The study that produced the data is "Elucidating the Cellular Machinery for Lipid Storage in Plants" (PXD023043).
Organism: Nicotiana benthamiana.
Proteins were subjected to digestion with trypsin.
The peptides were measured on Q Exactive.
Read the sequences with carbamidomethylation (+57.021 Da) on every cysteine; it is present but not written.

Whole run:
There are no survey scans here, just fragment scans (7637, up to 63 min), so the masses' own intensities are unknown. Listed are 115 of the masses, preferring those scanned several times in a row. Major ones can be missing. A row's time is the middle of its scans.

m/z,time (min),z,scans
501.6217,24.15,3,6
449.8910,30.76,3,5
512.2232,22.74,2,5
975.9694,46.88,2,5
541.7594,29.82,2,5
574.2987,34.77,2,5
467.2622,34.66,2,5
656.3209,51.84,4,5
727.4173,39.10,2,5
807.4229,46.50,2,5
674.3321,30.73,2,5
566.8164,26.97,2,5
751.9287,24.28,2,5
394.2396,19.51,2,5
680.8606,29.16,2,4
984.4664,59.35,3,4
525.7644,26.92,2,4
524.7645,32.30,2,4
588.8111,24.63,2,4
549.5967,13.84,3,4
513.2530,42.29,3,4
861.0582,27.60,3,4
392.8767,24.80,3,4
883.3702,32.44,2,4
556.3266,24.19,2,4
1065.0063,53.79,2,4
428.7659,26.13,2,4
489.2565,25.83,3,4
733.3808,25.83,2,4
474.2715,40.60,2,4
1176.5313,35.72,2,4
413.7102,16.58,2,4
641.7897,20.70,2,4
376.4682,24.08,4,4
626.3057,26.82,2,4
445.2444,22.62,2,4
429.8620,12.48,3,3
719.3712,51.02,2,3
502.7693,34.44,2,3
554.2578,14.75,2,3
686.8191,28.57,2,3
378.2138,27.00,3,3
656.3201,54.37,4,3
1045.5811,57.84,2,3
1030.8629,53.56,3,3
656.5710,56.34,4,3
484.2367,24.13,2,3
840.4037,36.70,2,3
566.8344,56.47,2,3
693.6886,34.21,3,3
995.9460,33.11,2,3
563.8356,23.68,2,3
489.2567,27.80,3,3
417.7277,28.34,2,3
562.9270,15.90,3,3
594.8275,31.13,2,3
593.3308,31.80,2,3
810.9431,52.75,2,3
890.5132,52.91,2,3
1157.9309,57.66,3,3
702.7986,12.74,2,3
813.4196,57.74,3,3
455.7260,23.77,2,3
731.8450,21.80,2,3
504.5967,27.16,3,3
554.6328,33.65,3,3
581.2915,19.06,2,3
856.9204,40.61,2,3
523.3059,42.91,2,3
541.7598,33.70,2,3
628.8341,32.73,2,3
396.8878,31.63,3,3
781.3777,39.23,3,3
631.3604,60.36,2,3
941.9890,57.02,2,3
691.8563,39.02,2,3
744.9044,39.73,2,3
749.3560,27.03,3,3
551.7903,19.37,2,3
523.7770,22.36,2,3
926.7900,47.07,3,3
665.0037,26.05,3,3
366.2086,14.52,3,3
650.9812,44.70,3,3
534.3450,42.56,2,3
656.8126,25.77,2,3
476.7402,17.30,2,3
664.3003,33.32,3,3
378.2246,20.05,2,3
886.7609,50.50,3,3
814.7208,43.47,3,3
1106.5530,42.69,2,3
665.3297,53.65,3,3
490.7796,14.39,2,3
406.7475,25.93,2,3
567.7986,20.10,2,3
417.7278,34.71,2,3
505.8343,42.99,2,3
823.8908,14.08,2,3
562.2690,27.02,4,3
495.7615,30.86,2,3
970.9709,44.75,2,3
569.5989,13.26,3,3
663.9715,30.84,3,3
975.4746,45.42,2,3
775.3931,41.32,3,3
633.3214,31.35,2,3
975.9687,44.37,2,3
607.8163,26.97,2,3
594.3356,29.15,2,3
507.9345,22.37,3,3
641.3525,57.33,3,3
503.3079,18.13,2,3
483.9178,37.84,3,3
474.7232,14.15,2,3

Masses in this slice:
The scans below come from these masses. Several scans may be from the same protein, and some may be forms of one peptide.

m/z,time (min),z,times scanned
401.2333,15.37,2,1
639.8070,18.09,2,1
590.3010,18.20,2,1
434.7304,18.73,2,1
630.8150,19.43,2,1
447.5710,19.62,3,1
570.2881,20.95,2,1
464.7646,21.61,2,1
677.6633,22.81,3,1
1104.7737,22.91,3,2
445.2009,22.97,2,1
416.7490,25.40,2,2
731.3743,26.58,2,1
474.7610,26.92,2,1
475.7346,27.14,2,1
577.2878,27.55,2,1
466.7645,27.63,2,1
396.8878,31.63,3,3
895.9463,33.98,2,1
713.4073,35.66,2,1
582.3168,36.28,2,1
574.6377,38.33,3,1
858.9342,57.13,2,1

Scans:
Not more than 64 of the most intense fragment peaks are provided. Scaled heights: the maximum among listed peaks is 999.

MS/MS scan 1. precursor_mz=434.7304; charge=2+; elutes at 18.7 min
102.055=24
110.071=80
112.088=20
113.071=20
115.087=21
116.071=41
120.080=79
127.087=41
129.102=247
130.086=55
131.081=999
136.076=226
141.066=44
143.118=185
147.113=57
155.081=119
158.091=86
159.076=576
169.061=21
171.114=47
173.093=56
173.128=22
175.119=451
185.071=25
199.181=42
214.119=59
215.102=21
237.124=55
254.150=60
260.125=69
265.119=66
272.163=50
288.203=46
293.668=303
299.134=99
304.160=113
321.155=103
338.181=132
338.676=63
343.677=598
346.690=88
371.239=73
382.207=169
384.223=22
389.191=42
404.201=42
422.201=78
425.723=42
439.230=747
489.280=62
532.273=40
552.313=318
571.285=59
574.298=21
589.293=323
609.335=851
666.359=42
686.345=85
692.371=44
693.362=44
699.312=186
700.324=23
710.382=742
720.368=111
Likeliest peptide: SATGITYR (confident)
Source protein: 1,4-alpha-glucan branching enzyme (LOC104242868, A0A1U7XZG9, Nicotiana sylvestris)
Annotation:
- a2, 131.081
- y5, 609.335
- y3, 439.230
- y6, 710.382
- b2, 159.076
- y1, 175.119
- y4, 552.313
- immonium Y, 136.076
- int GI-CO, 143.118
- y7-H2O^2, 382.207
- y2, 338.181
- int AT-H2O, 155.081
- y2-NH3, 321.155
- b4-H2O, 299.134
- y6-H2O^2, 346.690
- y1-NH3, 158.091
- y3-NH3, 422.201
- b3, 260.125
- int TY, 265.119
- int AT, 173.093
- int TY-CO, 237.124
- int GI, 171.114
- b2-H2O, 141.066
- y6-H2O, 692.371
- y6-NH3, 693.362
- precursor-H2O^2, 425.723
- immonium R-NH3, 112.088

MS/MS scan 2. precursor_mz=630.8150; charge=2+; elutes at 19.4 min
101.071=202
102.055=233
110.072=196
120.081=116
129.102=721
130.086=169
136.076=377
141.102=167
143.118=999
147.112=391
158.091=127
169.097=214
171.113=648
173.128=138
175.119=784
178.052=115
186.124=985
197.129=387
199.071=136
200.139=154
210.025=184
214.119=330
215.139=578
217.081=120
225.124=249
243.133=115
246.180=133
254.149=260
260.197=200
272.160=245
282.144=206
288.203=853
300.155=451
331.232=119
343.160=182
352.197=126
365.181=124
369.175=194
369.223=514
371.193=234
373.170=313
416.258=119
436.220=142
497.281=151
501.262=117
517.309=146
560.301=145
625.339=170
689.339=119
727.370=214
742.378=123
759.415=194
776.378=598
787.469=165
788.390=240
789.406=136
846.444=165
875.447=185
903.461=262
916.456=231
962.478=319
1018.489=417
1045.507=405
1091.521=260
Likeliest peptide: ELDGSQNTQIR (confident)
Source protein: Agmatine coumaroyltransferase-2-like (LOC104228407, A0A1U7WKS9, Nicotiana sylvestris)
Annotation:
- y2, 288.203
- y1, 175.119
- a2, 215.139
- y9, 1018.489
- int LDGS, 373.170
- y8, 903.461
- b2-H2O, 225.124
- a1, 102.055
- immonium Q, 101.071
- y6, 759.415
- y7, 846.444
- y4, 517.309
- y1-NH3, 158.091
- y6-NH3, 742.378
- y3, 416.258
- b2, 243.133
Another precursor seems to contribute: AVESVSENAEVK, charge 2, m/z 631.32; its peaks: y1 147.112, b2 171.113, y2 246.180, b3 300.155, y5 560.301, y7 776.378, y8 875.447, y9 962.478, y10 1091.521

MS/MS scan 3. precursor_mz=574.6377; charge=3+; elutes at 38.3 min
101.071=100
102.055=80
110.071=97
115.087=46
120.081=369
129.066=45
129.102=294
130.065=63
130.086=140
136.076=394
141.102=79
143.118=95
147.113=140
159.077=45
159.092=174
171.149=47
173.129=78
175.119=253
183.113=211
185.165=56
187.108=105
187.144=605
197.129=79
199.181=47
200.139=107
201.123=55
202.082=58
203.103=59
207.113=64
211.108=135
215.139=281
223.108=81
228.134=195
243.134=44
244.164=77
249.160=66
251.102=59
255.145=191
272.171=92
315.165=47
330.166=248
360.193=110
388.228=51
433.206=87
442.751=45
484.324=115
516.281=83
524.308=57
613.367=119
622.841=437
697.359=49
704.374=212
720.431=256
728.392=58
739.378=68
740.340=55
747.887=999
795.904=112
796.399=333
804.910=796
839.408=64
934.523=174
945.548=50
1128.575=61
Likeliest peptide: INSYVNFRDEVLPR (confident)
Source protein: 1,4-alpha-glucan branching enzyme (LOC104242868, A0A1U7XZG9, Nicotiana sylvestris)
Annotation:
- y12^2, 747.887
- y13^2, 804.910
- y10^2, 622.841
- immonium Y, 136.076
- immonium F, 120.081
- y13-NH3^2, 796.399
- y1, 175.119
- y11^2, 704.374
- b2, 228.134
- y2-NH3, 255.145
- b2-NH3, 211.108
- y5, 613.367
- y4, 484.324
- y13-H2O^2, 795.904
- a2, 200.139
- y2, 272.171
- y8^2, 516.281
- int SY-CO, 223.108
- immonium E, 102.055
- y12-NH3^2, 739.378
- y9-NH3, 1128.575
- int SY, 251.102
- y6, 728.392
- int NS, 202.082
- b3, 315.165
- y7^2, 442.751

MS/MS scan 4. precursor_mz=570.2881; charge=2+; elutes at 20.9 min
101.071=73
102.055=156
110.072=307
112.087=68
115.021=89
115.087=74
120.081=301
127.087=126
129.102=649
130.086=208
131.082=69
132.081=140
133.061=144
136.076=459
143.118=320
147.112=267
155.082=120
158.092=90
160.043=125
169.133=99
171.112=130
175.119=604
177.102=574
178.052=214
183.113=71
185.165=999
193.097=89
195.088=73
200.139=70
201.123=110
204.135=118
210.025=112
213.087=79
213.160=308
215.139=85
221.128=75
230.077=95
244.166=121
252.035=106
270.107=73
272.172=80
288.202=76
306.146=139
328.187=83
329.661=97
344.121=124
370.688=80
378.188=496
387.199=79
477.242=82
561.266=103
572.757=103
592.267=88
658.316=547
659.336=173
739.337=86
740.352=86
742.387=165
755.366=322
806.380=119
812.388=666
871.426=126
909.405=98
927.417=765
Likeliest peptide: VLDGPPSSPDR (confident)
Source protein: Poly(RC)-binding protein 3-like (LOC104236050, A0A1U7X7X6, Nicotiana sylvestris)
Annotation:
- a2, 185.165
- y9, 927.417
- y8, 812.388
- y1, 175.119
- y6, 658.316
- y7^2, 378.188
- y7, 755.366
- b2, 213.160
- int GP-CO, 127.087
- int GP, 155.082
- y5, 561.266
- y9-H2O, 909.405
- y6^2, 329.661
- y1-NH3, 158.092
- b3, 328.187
- int PD, 213.087
- y3, 387.199
- int DGP, 270.107
- immonium R-NH3, 112.087

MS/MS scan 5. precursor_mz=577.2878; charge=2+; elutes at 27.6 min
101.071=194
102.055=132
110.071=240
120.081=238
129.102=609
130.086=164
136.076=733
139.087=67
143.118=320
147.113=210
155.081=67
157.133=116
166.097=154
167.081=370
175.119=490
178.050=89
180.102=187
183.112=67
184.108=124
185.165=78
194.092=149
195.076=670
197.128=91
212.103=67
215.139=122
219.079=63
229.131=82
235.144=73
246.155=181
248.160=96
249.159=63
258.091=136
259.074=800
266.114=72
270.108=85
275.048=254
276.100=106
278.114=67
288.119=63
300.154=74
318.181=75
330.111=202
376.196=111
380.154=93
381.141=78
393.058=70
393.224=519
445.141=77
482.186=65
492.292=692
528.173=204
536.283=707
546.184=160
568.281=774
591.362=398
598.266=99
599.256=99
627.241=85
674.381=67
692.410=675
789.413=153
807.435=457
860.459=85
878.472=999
Likeliest peptide: QM(ox)ADTVVFAR (confident)
Source protein: Thioredoxin-like protein CDSP32, chloroplastic (LOC104220822, A0A1U7VUN9, Nicotiana sylvestris)
Annotation:
- y8, 878.472
- b2-NH3, 259.074
- precursor-H2O^2, 568.281
- y4, 492.292
- y6, 692.410
- y3, 393.224
- y1, 175.119
- y7, 807.435
- y5, 591.362
- immonium F, 120.081
- b3-NH3, 330.111
- a1, 101.071
- y2, 246.155
- b5-NH3, 546.184
- b2-H2O, 258.091
- y3-NH3, 376.196
- b2, 276.100
- y8-H2O, 860.459
- int ADT-H2O, 270.108
- y2-NH3, 229.131
- b4-NH3, 445.141
- int VFA, 318.181
- b2-CH4SO, 212.103
- int M(ox)A, 219.079
- int ADT, 288.119

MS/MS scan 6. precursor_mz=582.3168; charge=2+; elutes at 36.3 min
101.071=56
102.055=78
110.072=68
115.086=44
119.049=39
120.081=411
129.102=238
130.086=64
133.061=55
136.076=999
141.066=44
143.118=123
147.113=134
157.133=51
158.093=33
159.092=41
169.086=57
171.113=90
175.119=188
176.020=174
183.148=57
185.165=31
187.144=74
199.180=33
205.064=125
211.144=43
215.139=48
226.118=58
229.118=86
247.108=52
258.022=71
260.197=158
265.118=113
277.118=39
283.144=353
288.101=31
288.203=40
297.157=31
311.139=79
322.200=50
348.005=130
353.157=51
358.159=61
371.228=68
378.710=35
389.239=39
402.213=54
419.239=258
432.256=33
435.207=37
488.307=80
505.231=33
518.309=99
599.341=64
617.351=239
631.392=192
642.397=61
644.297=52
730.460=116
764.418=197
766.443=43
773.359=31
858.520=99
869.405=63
Likeliest peptide: M(ox)GTQVLVPFR (confident)
Source protein: NADH dehydrogenase [ubiquinone] 1 alpha subcomplex subunit 9, mitochondrial-like (LOC104215773, A0A1U7VQ10, Nicotiana sylvestris)
Annotation:
- immonium F, 120.081
- y3, 419.239
- y5, 631.392
- y1, 175.119
- b2, 205.064
- y6, 730.460
- y7, 858.520
- y4, 518.309
- immonium Q, 101.071
- y3-NH3, 402.213
- b2-CH4SO, 141.066
- y1-NH3, 158.093
- b3-H2O, 288.101

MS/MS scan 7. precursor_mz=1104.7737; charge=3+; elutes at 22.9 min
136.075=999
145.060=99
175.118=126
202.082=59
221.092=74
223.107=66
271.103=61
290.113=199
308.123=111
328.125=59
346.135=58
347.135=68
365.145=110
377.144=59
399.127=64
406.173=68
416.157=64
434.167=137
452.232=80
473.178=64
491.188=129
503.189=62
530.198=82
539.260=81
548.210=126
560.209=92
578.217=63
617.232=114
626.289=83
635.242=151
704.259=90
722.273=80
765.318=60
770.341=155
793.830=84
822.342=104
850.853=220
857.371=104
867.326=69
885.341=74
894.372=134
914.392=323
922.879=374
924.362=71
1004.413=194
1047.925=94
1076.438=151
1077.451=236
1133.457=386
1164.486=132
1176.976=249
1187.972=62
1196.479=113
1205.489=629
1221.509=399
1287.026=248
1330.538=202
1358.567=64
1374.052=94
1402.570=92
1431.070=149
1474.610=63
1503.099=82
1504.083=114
Likeliest peptide: GSYGSGGSSYGSGGGSYGSGGGGGGHGSYGSGSSSGGYR (confident)
Source protein: Keratin, type II cytoskeletal 1 (KRT1, P04264, Homo sapiens) (or a close relative), a common contaminant
Annotation:
- immonium Y, 136.075
- y29^2, 1205.489
- y13, 1221.509
- y27^2, 1133.457
- y22^2, 922.879
- y10, 914.392
- y28^2, 1176.976
- y30^2, 1287.026
- y11, 1077.451
- y20^2, 850.853
- y31^2, 1330.538
- b3-H2O, 290.113
- y23^2, 1004.413
- y8, 770.341
- b8-H2O, 635.242
- y25^2, 1076.438
- b5-H2O, 434.167
- y21^2, 894.372
- y12, 1164.486
- b6-H2O, 491.188
- y1, 175.118
- b7-H2O, 548.210
- y29-H2O^2, 1196.479
- b3, 308.123
- b4, 365.145
- y9, 857.371
- y19^2, 822.342
- b2, 145.060
- y32^2, 1374.052
- y24^2, 1047.925
- y33^2, 1402.570
- y18^2, 793.830
- y6, 626.289
- y36^2, 1503.099
- y5, 539.260
- b9-H2O, 722.273
- b10-H2O, 885.341
- int YG, 221.092
- b4-H2O, 347.135
- y14, 1358.567
- y17^2, 765.318
- int GSG, 202.082

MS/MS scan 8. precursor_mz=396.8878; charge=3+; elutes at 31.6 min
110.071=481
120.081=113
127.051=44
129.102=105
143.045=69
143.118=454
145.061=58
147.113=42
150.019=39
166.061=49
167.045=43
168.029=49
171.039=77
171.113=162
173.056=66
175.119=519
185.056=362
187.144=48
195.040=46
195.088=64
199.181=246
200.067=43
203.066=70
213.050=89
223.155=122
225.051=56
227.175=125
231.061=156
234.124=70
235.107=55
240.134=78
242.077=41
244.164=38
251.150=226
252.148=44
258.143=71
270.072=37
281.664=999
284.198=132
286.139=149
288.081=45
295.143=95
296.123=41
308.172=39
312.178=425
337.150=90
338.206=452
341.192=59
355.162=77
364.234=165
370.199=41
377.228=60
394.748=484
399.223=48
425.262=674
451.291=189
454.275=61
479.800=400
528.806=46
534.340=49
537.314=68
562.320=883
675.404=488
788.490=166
Likeliest peptide: no confident match

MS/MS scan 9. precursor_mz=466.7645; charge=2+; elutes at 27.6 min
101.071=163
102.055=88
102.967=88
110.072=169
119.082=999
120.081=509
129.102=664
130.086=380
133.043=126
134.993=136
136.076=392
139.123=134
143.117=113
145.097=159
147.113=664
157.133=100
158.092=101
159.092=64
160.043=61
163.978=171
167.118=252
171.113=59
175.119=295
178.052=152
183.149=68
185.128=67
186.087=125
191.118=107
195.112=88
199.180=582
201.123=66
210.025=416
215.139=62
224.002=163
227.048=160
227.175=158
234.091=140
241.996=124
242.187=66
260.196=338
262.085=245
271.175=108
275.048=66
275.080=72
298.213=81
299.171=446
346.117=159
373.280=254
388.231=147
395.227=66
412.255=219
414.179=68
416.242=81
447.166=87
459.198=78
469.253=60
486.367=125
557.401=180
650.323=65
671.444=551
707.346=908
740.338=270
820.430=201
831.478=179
Likeliest peptide: TCNALLLK (confident)
Source protein: phosphopyruvate hydratase (LOC107792078, A0A1S3ZZL0, Nicotiana tabacum)
Annotation:
- y1-H2O, 129.102
- y1, 147.113
- y6, 671.444
- int NAL, 299.171
- y1-NH3, 130.086
- y2, 260.196
- y3, 373.280
- b2, 262.085
- int NALL, 412.255
- y5, 557.401
- y7, 831.478
- int CNA, 346.117
- a2, 234.091
- immonium C(cam), 133.043
- y4, 486.367
- b4, 447.166
- y7^2, 416.242
- int ALL, 298.213
- int CNAL, 459.198
- y2-H2O, 242.187

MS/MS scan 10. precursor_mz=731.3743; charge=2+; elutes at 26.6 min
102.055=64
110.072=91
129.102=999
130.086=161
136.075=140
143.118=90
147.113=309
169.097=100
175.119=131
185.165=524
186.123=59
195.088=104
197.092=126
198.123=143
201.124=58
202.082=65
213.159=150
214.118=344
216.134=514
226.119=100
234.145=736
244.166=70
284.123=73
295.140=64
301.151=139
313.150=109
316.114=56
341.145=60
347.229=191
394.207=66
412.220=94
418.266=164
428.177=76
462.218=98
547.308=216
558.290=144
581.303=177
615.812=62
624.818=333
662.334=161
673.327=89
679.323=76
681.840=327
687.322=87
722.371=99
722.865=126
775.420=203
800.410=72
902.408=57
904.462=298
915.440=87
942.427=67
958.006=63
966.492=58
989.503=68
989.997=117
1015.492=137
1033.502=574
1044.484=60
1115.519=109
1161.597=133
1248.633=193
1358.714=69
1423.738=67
Likeliest peptide: VNSKEELDEALSK (confident)
Source protein: Thioredoxin-like protein CDSP32, chloroplastic (LOC104220822, A0A1U7VUN9, Nicotiana sylvestris)
Annotation:
- y1-H2O, 129.102
- y2, 234.145
- y9, 1033.502
- y2-H2O, 216.134
- b2, 214.118
- y11^2, 624.818
- y12^2, 681.840
- y1, 147.113
- y8, 904.462
- y5, 547.308
- y7, 775.420
- y11, 1248.633
- y3, 347.229
- y10^2, 581.303
- y4, 418.266
- y1-NH3, 130.086
- y6, 662.334
- b5, 558.290
- b3, 301.151
- y9-H2O, 1015.492
- y10, 1161.597
- precursor-NH3^2, 722.865
- b2-NH3, 197.092
- b10, 1115.519
- precursor-H2O^2, 722.371
- b4-NH3, 412.220
- y12-NH3^2, 673.327
- b8, 915.440
- b3-NH3, 284.123
- b7, 800.410
- int NS, 202.082
- immonium E, 102.055
- y11-H2O^2, 615.812
- b9, 1044.484
- a2, 186.123
- int LS, 201.124
- int DEA, 316.114

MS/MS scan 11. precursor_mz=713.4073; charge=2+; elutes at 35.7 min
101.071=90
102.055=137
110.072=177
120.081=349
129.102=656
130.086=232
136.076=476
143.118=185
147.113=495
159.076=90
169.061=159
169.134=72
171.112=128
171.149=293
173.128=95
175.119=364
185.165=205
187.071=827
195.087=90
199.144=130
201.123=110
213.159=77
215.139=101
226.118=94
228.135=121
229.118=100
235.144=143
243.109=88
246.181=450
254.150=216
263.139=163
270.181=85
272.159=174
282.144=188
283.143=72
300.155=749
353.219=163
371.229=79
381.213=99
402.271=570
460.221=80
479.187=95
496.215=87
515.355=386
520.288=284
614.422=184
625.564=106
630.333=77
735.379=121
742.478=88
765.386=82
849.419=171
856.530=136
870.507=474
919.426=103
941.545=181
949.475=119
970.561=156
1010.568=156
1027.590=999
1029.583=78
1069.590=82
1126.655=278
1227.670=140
Likeliest peptide: EGLVGNNQVIGVVK (confident)
Source protein: Protein ECERIFERUM 26-like (LOC107761109, A0A1S3X442, Nicotiana tabacum)
Annotation:
- y10, 1027.590
- b2, 187.071
- b3, 300.155
- y1-H2O, 129.102
- y4, 402.271
- y1, 147.113
- y2, 246.181
- y5, 515.355
- int VV-CO, 171.149
- y11, 1126.655
- y1-NH3, 130.086
- int LV-CO, 185.165
- b3-H2O, 282.144
- int GL-CO, 143.118
- y6, 614.422
- a3, 272.159
- b2-H2O, 169.061
- y9, 970.561
- y10-NH3, 1010.568
- a1, 102.055
- y8, 856.530
- int VV, 199.144
- int GL, 171.112
- int QV, 228.135
- b4-H2O, 381.213
- immonium Q, 101.071
- a2, 159.076
- y7, 742.478
- int NQ, 243.109
- int GLV, 270.181
- int LV, 213.159

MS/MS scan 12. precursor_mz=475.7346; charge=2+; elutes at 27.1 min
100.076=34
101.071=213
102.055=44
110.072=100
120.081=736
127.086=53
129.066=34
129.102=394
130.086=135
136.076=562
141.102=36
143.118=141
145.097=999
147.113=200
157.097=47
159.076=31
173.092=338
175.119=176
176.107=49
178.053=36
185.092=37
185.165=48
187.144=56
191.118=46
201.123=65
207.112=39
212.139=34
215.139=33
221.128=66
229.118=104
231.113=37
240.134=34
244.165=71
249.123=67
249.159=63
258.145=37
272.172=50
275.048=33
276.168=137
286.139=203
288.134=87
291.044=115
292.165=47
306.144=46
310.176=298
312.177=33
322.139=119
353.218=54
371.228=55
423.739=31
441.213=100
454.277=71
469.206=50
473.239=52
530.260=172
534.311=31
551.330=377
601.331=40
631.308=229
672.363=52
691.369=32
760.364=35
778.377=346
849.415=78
Likeliest peptide: TAFTGYYK (confident)
Source protein: Long-chain-fatty-acid--CoA ligase (LOC104224714, A0A1U7WKC9, Nicotiana sylvestris)
Annotation:
- a2, 145.097
- immonium F, 120.081
- immonium Y, 136.076
- y1-H2O, 129.102
- y6, 778.377
- b2, 173.092
- y2, 310.176
- y5, 631.308
- y1, 147.113
- y4, 530.260
- y1-NH3, 130.086
- int TGY, 322.139
- int FTG-H2O, 288.134
- y7, 849.415
- int FT, 249.123
- int FT-CO, 221.128
- y3, 473.239
- int FTGY, 469.206
- a3, 292.165
- int FTG, 306.144
- int FT-H2O, 231.113
- y6-H2O, 760.364
- int TG, 159.076

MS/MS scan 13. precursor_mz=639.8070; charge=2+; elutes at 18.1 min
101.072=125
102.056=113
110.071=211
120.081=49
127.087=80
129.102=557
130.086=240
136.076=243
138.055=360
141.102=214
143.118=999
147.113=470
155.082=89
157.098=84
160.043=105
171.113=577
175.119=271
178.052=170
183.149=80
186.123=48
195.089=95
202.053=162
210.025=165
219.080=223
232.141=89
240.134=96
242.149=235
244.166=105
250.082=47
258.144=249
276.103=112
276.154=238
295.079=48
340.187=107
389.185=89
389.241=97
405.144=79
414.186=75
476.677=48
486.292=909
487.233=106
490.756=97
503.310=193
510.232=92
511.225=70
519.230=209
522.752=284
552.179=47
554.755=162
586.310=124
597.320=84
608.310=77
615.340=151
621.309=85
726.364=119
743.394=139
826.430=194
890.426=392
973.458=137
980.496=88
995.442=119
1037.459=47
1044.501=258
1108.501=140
Likeliest peptide: AVAM(ox)M(ox)QEPLEK (confident)
Source protein: Glycosyltransferase (UGT73A24, A0A977XRW0, Nicotiana benthamiana)
Annotation:
- a2, 143.118
- y4, 486.292
- b2, 171.113
- y1-H2O, 129.102
- y1, 147.113
- y7, 890.426
- y9-CH4SO^2, 522.752
- y9-CH4SO, 1044.501
- y2-H2O, 258.144
- y1-NH3, 130.086
- y2, 276.154
- b3, 242.149
- int AM(ox), 219.080
- y8^2, 519.230
- y7-CH4SO, 826.430
- y9^2, 554.755
- y5, 615.340
- y9, 1108.501
- y6, 743.394
- immonium Q, 101.072
- y6-NH3, 726.364
- immonium E, 102.056
- int M(ox)Q, 276.103
- int EPL, 340.187
- y8-CH4SO^2, 487.233
- y3, 389.241
- y8-H2O^2, 510.232
- b4, 389.185
- y5-H2O, 597.320
- int M(ox)QE, 405.144
- int M(ox)M(ox), 295.079
- int M(ox)M(ox)QE, 552.179
- y8, 1037.459

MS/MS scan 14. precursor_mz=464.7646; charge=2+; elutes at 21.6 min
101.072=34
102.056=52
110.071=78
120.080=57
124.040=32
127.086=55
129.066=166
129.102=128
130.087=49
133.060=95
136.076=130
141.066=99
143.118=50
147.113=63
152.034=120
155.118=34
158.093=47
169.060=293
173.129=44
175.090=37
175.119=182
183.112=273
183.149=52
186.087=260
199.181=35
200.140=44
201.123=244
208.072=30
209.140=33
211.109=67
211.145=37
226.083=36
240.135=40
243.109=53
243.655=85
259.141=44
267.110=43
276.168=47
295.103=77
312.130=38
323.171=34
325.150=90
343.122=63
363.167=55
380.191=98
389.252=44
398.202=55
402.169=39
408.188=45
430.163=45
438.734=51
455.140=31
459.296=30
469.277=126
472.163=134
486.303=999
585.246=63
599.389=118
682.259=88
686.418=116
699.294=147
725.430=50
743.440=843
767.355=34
Likeliest peptide: GQGSIPLTR (confident)
Source protein: Photosystem I assembly protein Ycf4 (ycf4, Q3C1J0, Nicotiana sylvestris)
Annotation:
- y4, 486.303
- y7, 743.440
- b2-NH3, 169.060
- int SI-H2O, 183.112
- b2, 186.087
- int SI, 201.123
- y1, 175.119
- y4-NH3, 469.277
- y5, 599.389
- y6, 686.418
- y4^2, 243.655
- b3, 243.109
- int IP-CO, 183.149
- y7-H2O, 725.430
- y2, 276.168
- a2, 158.093
- y2-NH3, 259.141
- y3, 389.252
- int SI-CO, 173.129
- b4-H2O, 312.130
- int IP, 211.145
- b3-NH3, 226.083
- immonium Q, 101.072

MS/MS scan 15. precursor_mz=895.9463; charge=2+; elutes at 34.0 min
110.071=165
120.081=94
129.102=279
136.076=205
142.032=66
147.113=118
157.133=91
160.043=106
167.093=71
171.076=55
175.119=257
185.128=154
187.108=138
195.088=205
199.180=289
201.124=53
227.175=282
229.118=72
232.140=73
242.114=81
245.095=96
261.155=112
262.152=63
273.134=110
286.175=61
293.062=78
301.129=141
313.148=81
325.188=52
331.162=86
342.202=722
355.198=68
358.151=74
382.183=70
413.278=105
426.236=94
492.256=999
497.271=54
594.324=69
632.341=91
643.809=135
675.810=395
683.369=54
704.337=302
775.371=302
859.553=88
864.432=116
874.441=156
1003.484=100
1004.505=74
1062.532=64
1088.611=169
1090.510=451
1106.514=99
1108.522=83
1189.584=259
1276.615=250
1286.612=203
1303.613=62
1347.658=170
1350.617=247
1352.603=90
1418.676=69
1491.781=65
Likeliest peptide: LAASATSVSEVAPDPYGR (fairly confident)
Annotation:
- y4, 492.256
- y10, 1090.510
- y6, 704.337
- y7, 775.371
- y11, 1189.584
- y1, 175.119
- y12, 1276.615
- immonium Y, 136.076
- y8, 874.441
- b2, 185.128
- y9, 1003.484
- a2, 157.133
- int ASAT, 331.162
- y2, 232.140
- b8-H2O, 683.369
- b6-H2O, 497.271
- b4-H2O, 325.188

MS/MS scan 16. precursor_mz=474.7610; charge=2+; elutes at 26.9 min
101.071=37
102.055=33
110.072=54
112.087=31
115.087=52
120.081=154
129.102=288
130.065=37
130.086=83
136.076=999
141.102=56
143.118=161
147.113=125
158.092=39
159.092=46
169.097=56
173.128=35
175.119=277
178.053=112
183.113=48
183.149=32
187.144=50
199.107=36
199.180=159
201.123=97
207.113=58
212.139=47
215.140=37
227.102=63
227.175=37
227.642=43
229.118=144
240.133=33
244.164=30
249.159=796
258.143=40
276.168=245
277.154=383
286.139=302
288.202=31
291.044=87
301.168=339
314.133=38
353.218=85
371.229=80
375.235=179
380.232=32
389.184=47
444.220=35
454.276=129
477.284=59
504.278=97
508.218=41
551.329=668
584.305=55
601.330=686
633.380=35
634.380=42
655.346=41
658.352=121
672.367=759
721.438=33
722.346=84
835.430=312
Likeliest peptide: IYAPESLR (confident)
Source protein: V-type proton ATPase subunit c''1-like (LOC104226536, A0A1U7WQA3, Nicotiana sylvestris)
Annotation:
- immonium Y, 136.076
- a2, 249.159
- y6, 672.367
- y5, 601.330
- b2, 277.154
- y5^2, 301.168
- y7, 835.430
- y1, 175.119
- y3, 375.235
- y4, 504.278
- int SL, 201.123
- int PE, 227.102
- int AP, 169.097
- int AP-CO, 141.102
- y5-NH3, 584.305
- int SL-H2O, 183.113
- y6-NH3, 655.346
- y1-NH3, 158.092
- int PES, 314.133
- int PE-CO, 199.107
- int SL-CO, 173.128
- immonium E, 102.055
- y2, 288.202
- immonium R-NH3, 112.087

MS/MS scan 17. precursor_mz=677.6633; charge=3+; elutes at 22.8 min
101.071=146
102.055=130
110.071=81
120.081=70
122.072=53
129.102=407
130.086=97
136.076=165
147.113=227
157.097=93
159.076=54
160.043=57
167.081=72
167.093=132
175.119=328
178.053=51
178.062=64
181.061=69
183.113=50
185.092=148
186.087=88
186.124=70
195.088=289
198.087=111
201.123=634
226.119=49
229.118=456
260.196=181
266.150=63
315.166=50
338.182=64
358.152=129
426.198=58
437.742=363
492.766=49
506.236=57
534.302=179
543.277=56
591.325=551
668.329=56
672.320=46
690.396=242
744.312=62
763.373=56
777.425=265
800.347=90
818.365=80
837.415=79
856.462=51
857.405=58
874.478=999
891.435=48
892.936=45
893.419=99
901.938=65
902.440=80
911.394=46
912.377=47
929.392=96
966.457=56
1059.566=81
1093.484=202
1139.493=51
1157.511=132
Likeliest peptide: VEEGKEGQN(deam)GQPSVGPVYR (fairly confident)
Source protein: Long-chain-fatty-acid--CoA ligase (LOC104224714, A0A1U7WKC9, Nicotiana sylvestris)
Annotation:
- y8, 874.478
- a2, 201.123
- y5, 591.325
- b2, 229.118
- int VG-CO, 129.102
- y8^2, 437.742
- y1, 175.119
- y7, 777.425
- y6, 690.396
- y4, 534.302
- immonium Y, 136.076
- int PS, 185.092
- immonium Q, 101.071
- b11, 1157.511
- immonium E, 102.055
- y17-NH3^2, 893.419
- int VG, 157.097
- int GQ, 186.087
- y10, 1059.566
- y17^2 iso1, 902.440
- y16^2, 837.415
- int PS-H2O, 167.081
- int GK, 186.124
- y17^2, 901.938
- y2, 338.182
- b8, 857.405
- b5, 543.277
- y18^2, 966.457
- y8-H2O, 856.462
- b11-H2O, 1139.493
- int EGK, 315.166
- int QP, 226.119
- y9-H2O^2, 492.766
- b6, 672.320
- y17-H2O^2, 892.936

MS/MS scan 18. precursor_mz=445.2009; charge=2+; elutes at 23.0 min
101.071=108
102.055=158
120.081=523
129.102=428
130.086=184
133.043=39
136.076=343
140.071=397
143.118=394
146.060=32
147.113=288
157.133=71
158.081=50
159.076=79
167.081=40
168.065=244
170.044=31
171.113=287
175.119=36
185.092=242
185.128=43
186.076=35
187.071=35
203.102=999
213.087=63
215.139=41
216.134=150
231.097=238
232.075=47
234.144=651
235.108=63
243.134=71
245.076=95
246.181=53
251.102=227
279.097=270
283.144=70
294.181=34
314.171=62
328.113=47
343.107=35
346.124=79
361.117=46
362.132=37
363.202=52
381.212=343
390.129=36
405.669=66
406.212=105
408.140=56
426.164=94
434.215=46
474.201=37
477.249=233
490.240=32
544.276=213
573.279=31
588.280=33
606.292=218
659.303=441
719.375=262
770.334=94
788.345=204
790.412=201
Likeliest peptide: TEDYFSK (confident)
Source protein: Photosystem I subunit O-like isoform X1 (LOC104237017, A0A1U7XR26, Nicotiana sylvestris)
Annotation:
- a2, 203.102
- y2, 234.144
- immonium F, 120.081
- y5, 659.303
- y1-H2O, 129.102
- y3, 381.212
- immonium Y, 136.076
- y1, 147.113
- int DY, 279.097
- b2, 231.097
- int DY-CO, 251.102
- y4, 544.276
- y6, 788.345
- y1-NH3, 130.086
- immonium E, 102.055
- y2-H2O, 216.134
- int ED, 245.076
- int DYF, 426.164
- y6-H2O, 770.334
- b3, 346.124
- b2-H2O, 213.087
- int FS, 235.108
- int EDY, 408.140
- y3-H2O, 363.202
- b3-H2O, 328.113
- int EDY-H2O, 390.129
Another precursor seems to contribute: VALEACVK, charge 2, m/z 445.24; its peaks: b2 171.113, y2 246.181, y3 406.212, y4 477.249, y5 606.292, y6 719.375, y7 790.412

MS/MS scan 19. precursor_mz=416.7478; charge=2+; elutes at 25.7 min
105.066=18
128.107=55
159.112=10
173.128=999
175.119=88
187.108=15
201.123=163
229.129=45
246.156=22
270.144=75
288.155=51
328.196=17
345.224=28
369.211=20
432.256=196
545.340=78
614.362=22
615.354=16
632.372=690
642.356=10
Likeliest peptide: SISISVAR (fairly confident)
Source protein: Keratin, type II cytoskeletal 1 (KRT1, P04264, Homo sapiens) (or a close relative), a common contaminant
Annotation:
- a2, 173.128
- y6, 632.372
- y4, 432.256
- b2, 201.123
- y1, 175.119
- y5, 545.340
- b3-H2O, 270.144
- b3, 288.155
- y2-NH3, 229.129
- y3, 345.224
- y6-H2O, 614.362
- y2, 246.156
- y3-NH3, 328.196
- int SV, 187.108
- int SV-CO, 159.112

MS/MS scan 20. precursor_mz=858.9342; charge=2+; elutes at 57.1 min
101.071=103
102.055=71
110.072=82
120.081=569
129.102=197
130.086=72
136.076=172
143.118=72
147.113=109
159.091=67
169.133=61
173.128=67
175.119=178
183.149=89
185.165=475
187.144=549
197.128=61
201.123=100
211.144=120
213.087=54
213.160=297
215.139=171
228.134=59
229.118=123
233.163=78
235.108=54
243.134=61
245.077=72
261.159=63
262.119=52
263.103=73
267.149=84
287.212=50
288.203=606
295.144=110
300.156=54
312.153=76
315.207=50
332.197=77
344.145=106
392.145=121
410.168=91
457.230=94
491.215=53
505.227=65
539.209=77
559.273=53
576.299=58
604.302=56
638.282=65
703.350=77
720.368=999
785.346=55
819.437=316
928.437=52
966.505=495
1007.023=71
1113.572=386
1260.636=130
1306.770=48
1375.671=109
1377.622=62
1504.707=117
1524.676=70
Likeliest peptide: IVEDFFFVPGYDIR (confident)
Source protein: Nodal modulator 3 (LOC104221427, A0A1U7VWN5, Nicotiana sylvestris)
Annotation:
- y6, 720.368
- y2, 288.203
- immonium F, 120.081
- y8, 966.505
- a2, 185.165
- y9, 1113.572
- y7, 819.437
- b2, 213.160
- y1, 175.119
- immonium Y, 136.076
- y10, 1260.636
- int VE, 229.118
- int EDF, 392.145
- y12, 1504.707
- int FF, 295.144
- y11, 1375.671
- int VED, 344.145
- int VE-CO, 201.123
- b4, 457.230
- int DFF, 410.168
- int FF-CO, 267.149
- int DF, 263.103
- int ED, 245.077
- immonium E, 102.055
- int VP-CO, 169.133
- int VP, 197.128
- a5, 576.299
- b5, 604.302
- int DF-CO, 235.108
- int VEDF, 491.215

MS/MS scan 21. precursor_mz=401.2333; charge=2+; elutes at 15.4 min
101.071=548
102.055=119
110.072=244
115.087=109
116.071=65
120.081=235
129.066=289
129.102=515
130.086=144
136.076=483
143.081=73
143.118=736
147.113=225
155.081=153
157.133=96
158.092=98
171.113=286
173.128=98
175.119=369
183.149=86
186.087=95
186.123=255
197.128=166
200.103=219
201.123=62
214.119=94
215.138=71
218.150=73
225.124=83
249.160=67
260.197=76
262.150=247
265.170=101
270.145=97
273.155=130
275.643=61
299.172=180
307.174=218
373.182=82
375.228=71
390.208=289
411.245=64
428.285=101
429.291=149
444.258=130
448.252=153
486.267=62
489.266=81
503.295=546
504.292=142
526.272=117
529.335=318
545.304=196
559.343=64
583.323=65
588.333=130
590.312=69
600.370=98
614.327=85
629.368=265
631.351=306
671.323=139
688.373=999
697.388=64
Likeliest peptide: LGQLQSR (fairly confident)
Source protein: Protein ECERIFERUM 26-like (LOC107761109, A0A1S3X442, Nicotiana tabacum)
Annotation:
- y6, 688.373
- a2, 143.118
- immonium Q, 101.071
- y4, 503.295
- y1, 175.119
- y5, 631.351
- y3, 390.208
- b2, 171.113
- y2, 262.150
- y5-H2O^2, 307.174
- b3, 299.172
- y1-NH3, 158.092
- y5-NH3, 614.327
- y3-NH3, 373.182
- y4-NH3, 486.267

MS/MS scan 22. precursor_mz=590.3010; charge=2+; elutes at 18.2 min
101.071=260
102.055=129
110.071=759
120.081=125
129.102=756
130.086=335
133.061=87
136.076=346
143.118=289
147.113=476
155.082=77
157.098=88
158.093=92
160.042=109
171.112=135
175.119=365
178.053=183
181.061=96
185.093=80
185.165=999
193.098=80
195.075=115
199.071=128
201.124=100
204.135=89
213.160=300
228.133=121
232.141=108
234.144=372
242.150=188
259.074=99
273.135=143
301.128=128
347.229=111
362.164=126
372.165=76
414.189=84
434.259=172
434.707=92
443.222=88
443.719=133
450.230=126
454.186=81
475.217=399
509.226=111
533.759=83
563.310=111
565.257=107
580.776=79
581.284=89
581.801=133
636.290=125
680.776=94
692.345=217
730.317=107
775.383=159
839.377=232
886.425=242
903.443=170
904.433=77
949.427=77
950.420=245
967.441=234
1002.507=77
Likeliest peptide: IVQM(ox)EESLSK (confident)
Source protein: Uncharacterized protein LOC104233745 isoform X1 (LOC104233745, A0A1U7XEV8, Nicotiana sylvestris)
Annotation:
- a2, 185.165
- y1-H2O, 129.102
- y1, 147.113
- y8-H2O^2, 475.217
- y2, 234.144
- y1-NH3, 130.086
- b2, 213.160
- immonium Q, 101.071
- y8-NH3, 950.420
- y8, 967.441
- y7, 839.377
- y6, 692.345
- y4, 434.259
- y8-CH4SO, 903.443
- y7-CH4SO, 775.383
- immonium E, 102.055
- y3, 347.229
- y9^2, 533.759
- y9-CH4SO, 1002.507
- y8-H2O, 949.427

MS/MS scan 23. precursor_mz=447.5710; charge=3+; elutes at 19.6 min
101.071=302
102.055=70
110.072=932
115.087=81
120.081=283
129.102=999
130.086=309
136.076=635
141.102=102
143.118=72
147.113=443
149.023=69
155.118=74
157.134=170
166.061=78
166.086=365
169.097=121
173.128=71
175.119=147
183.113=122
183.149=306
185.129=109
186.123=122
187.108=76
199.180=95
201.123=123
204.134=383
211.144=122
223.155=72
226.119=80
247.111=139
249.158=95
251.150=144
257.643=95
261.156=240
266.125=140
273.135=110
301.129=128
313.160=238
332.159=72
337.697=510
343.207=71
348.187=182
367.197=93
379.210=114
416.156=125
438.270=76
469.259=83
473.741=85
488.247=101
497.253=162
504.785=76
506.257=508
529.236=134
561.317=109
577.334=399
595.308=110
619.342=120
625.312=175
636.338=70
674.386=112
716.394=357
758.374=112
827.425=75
Likeliest peptide: VM(ox)IHQPLGTSGGK (confident)
Source protein: ATP-dependent Clp protease proteolytic subunit (LOC104223725, A0A1U7W4H7, Nicotiana sylvestris)
Annotation:
- y1-H2O, 129.102
- immonium H, 110.072
- y6, 506.257
- y1, 147.113
- y2, 204.134
- y4-NH3^2, 166.086
- y8, 716.394
- y1-NH3, 130.086
- immonium Q, 101.071
- y3, 261.156
- b5^2, 313.160
- y4, 348.187
- b5, 625.312
- b4, 497.253
- b2, 247.111
- b2-CH4SO, 183.113
- y2-H2O, 186.123
- y7, 619.342
- int IHQ, 379.210
- b5-CH4SO, 561.317
- y6-H2O, 488.247
- a4, 469.259
- y2-NH3, 187.108
- y9-NH3, 827.425

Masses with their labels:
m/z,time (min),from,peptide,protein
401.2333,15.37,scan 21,LGQLQSR,Protein ECERIFERUM 26-like (A0A1S3X442)
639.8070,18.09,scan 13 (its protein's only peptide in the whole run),AVAM(ox)M(ox)QEPLEK,UGT73A24 (rests on one peptide)
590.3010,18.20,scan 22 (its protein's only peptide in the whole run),IVQM(ox)EESLSK,Uncharacterized protein LOC104233745 isoform X1 (A0A1U7XEV8) (rests on one peptide)
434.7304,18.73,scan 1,SATGITYR,"1,4-alpha-glucan branching enzyme (A0A1U7XZG9)"
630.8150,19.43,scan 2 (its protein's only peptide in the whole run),ELDGSQNTQIR,Agmatine coumaroyltransferase-2-like (A0A1U7WKS9) (rests on one peptide)
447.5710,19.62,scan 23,VM(ox)IHQPLGTSGGK,ATP-dependent Clp protease proteolytic subunit (A0A1U7W4H7)
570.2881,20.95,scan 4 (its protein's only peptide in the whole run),VLDGPPSSPDR,Poly(RC)-binding protein 3-like (A0A1U7X7X6) (rests on one peptide)
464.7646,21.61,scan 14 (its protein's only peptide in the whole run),GQGSIPLTR,ycf4 (rests on one peptide)
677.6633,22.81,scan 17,VEEGKEGQN(deam)GQPSVGPVYR,Long-chain-fatty-acid--CoA ligase (A0A1U7WKC9)
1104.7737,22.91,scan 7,GSYGSGGSSYGSGGGSYGSGGGGGGHGSYGSGSSSGGYR,"KRT1 of Homo sapiens (or a close relative), a contaminant"
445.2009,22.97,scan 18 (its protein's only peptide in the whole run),TEDYFSK,Photosystem I subunit O-like isoform X1 (A0A1U7XR26) (rests on one peptide)
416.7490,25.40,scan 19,SISISVAR,"KRT1 of Homo sapiens (or a close relative), a contaminant"
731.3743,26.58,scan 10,VNSKEELDEALSK,"Thioredoxin-like protein CDSP32, chloroplastic (A0A1U7VUN9)"
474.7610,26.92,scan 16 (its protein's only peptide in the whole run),IYAPESLR,V-type proton ATPase subunit c''1-like (A0A1U7WQA3) (rests on one peptide)
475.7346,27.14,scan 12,TAFTGYYK,Long-chain-fatty-acid--CoA ligase (A0A1U7WKC9)
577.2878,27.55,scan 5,QM(ox)ADTVVFAR,"Thioredoxin-like protein CDSP32, chloroplastic (A0A1U7VUN9)"
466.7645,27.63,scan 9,TCNALLLK,phosphopyruvate hydratase (A0A1S3ZZL0)
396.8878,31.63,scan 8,unassigned,-
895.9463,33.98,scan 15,LAASATSVSEVAPDPYGR,-
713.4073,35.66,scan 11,EGLVGNNQVIGVVK,Protein ECERIFERUM 26-like (A0A1S3X442)
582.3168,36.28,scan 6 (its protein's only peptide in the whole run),M(ox)GTQVLVPFR,"NADH dehydrogenase [ubiquinone] 1 alpha subcomplex subunit 9, mitochondrial-like (A0A1U7VQ10) (rests on one peptide)"
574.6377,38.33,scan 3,INSYVNFRDEVLPR,"1,4-alpha-glucan branching enzyme (A0A1U7XZG9)"
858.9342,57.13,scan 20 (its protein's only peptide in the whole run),IVEDFFFVPGYDIR,Nodal modulator 3 (A0A1U7VWN5) (rests on one peptide)

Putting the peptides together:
- Scans 1 and 3: 2 peptides of 1,4-alpha-glucan branching enzyme (LOC104242868, A0A1U7XZG9, Nicotiana sylvestris). These scans cover residues 230-237 and 362-375 of its 867 residues.
- Scans 5 and 10: 2 peptides of Thioredoxin-like protein CDSP32, chloroplastic (LOC104220822, A0A1U7VUN9, Nicotiana sylvestris). These scans cover residues 71-83 and 228-237 of its 295 residues.
- Scans 7 and 19: 2 peptides of Keratin, type II cytoskeletal 1 (KRT1, P04264, Homo sapiens), a common contaminant. These scans cover residues 75-82 and 550-588 of its 644 residues.
- Scans 11 and 21: 2 peptides of Protein ECERIFERUM 26-like (LOC107761109, A0A1S3X442, Nicotiana tabacum). These scans cover residues 100-106 and 147-160 of its 287 residues.
- Scans 12 and 17: 2 peptides of Long-chain-fatty-acid--CoA ligase (LOC104224714, A0A1U7WKC9, Nicotiana sylvestris). These scans cover residues 10-28 and 476-483 of its 663 residues.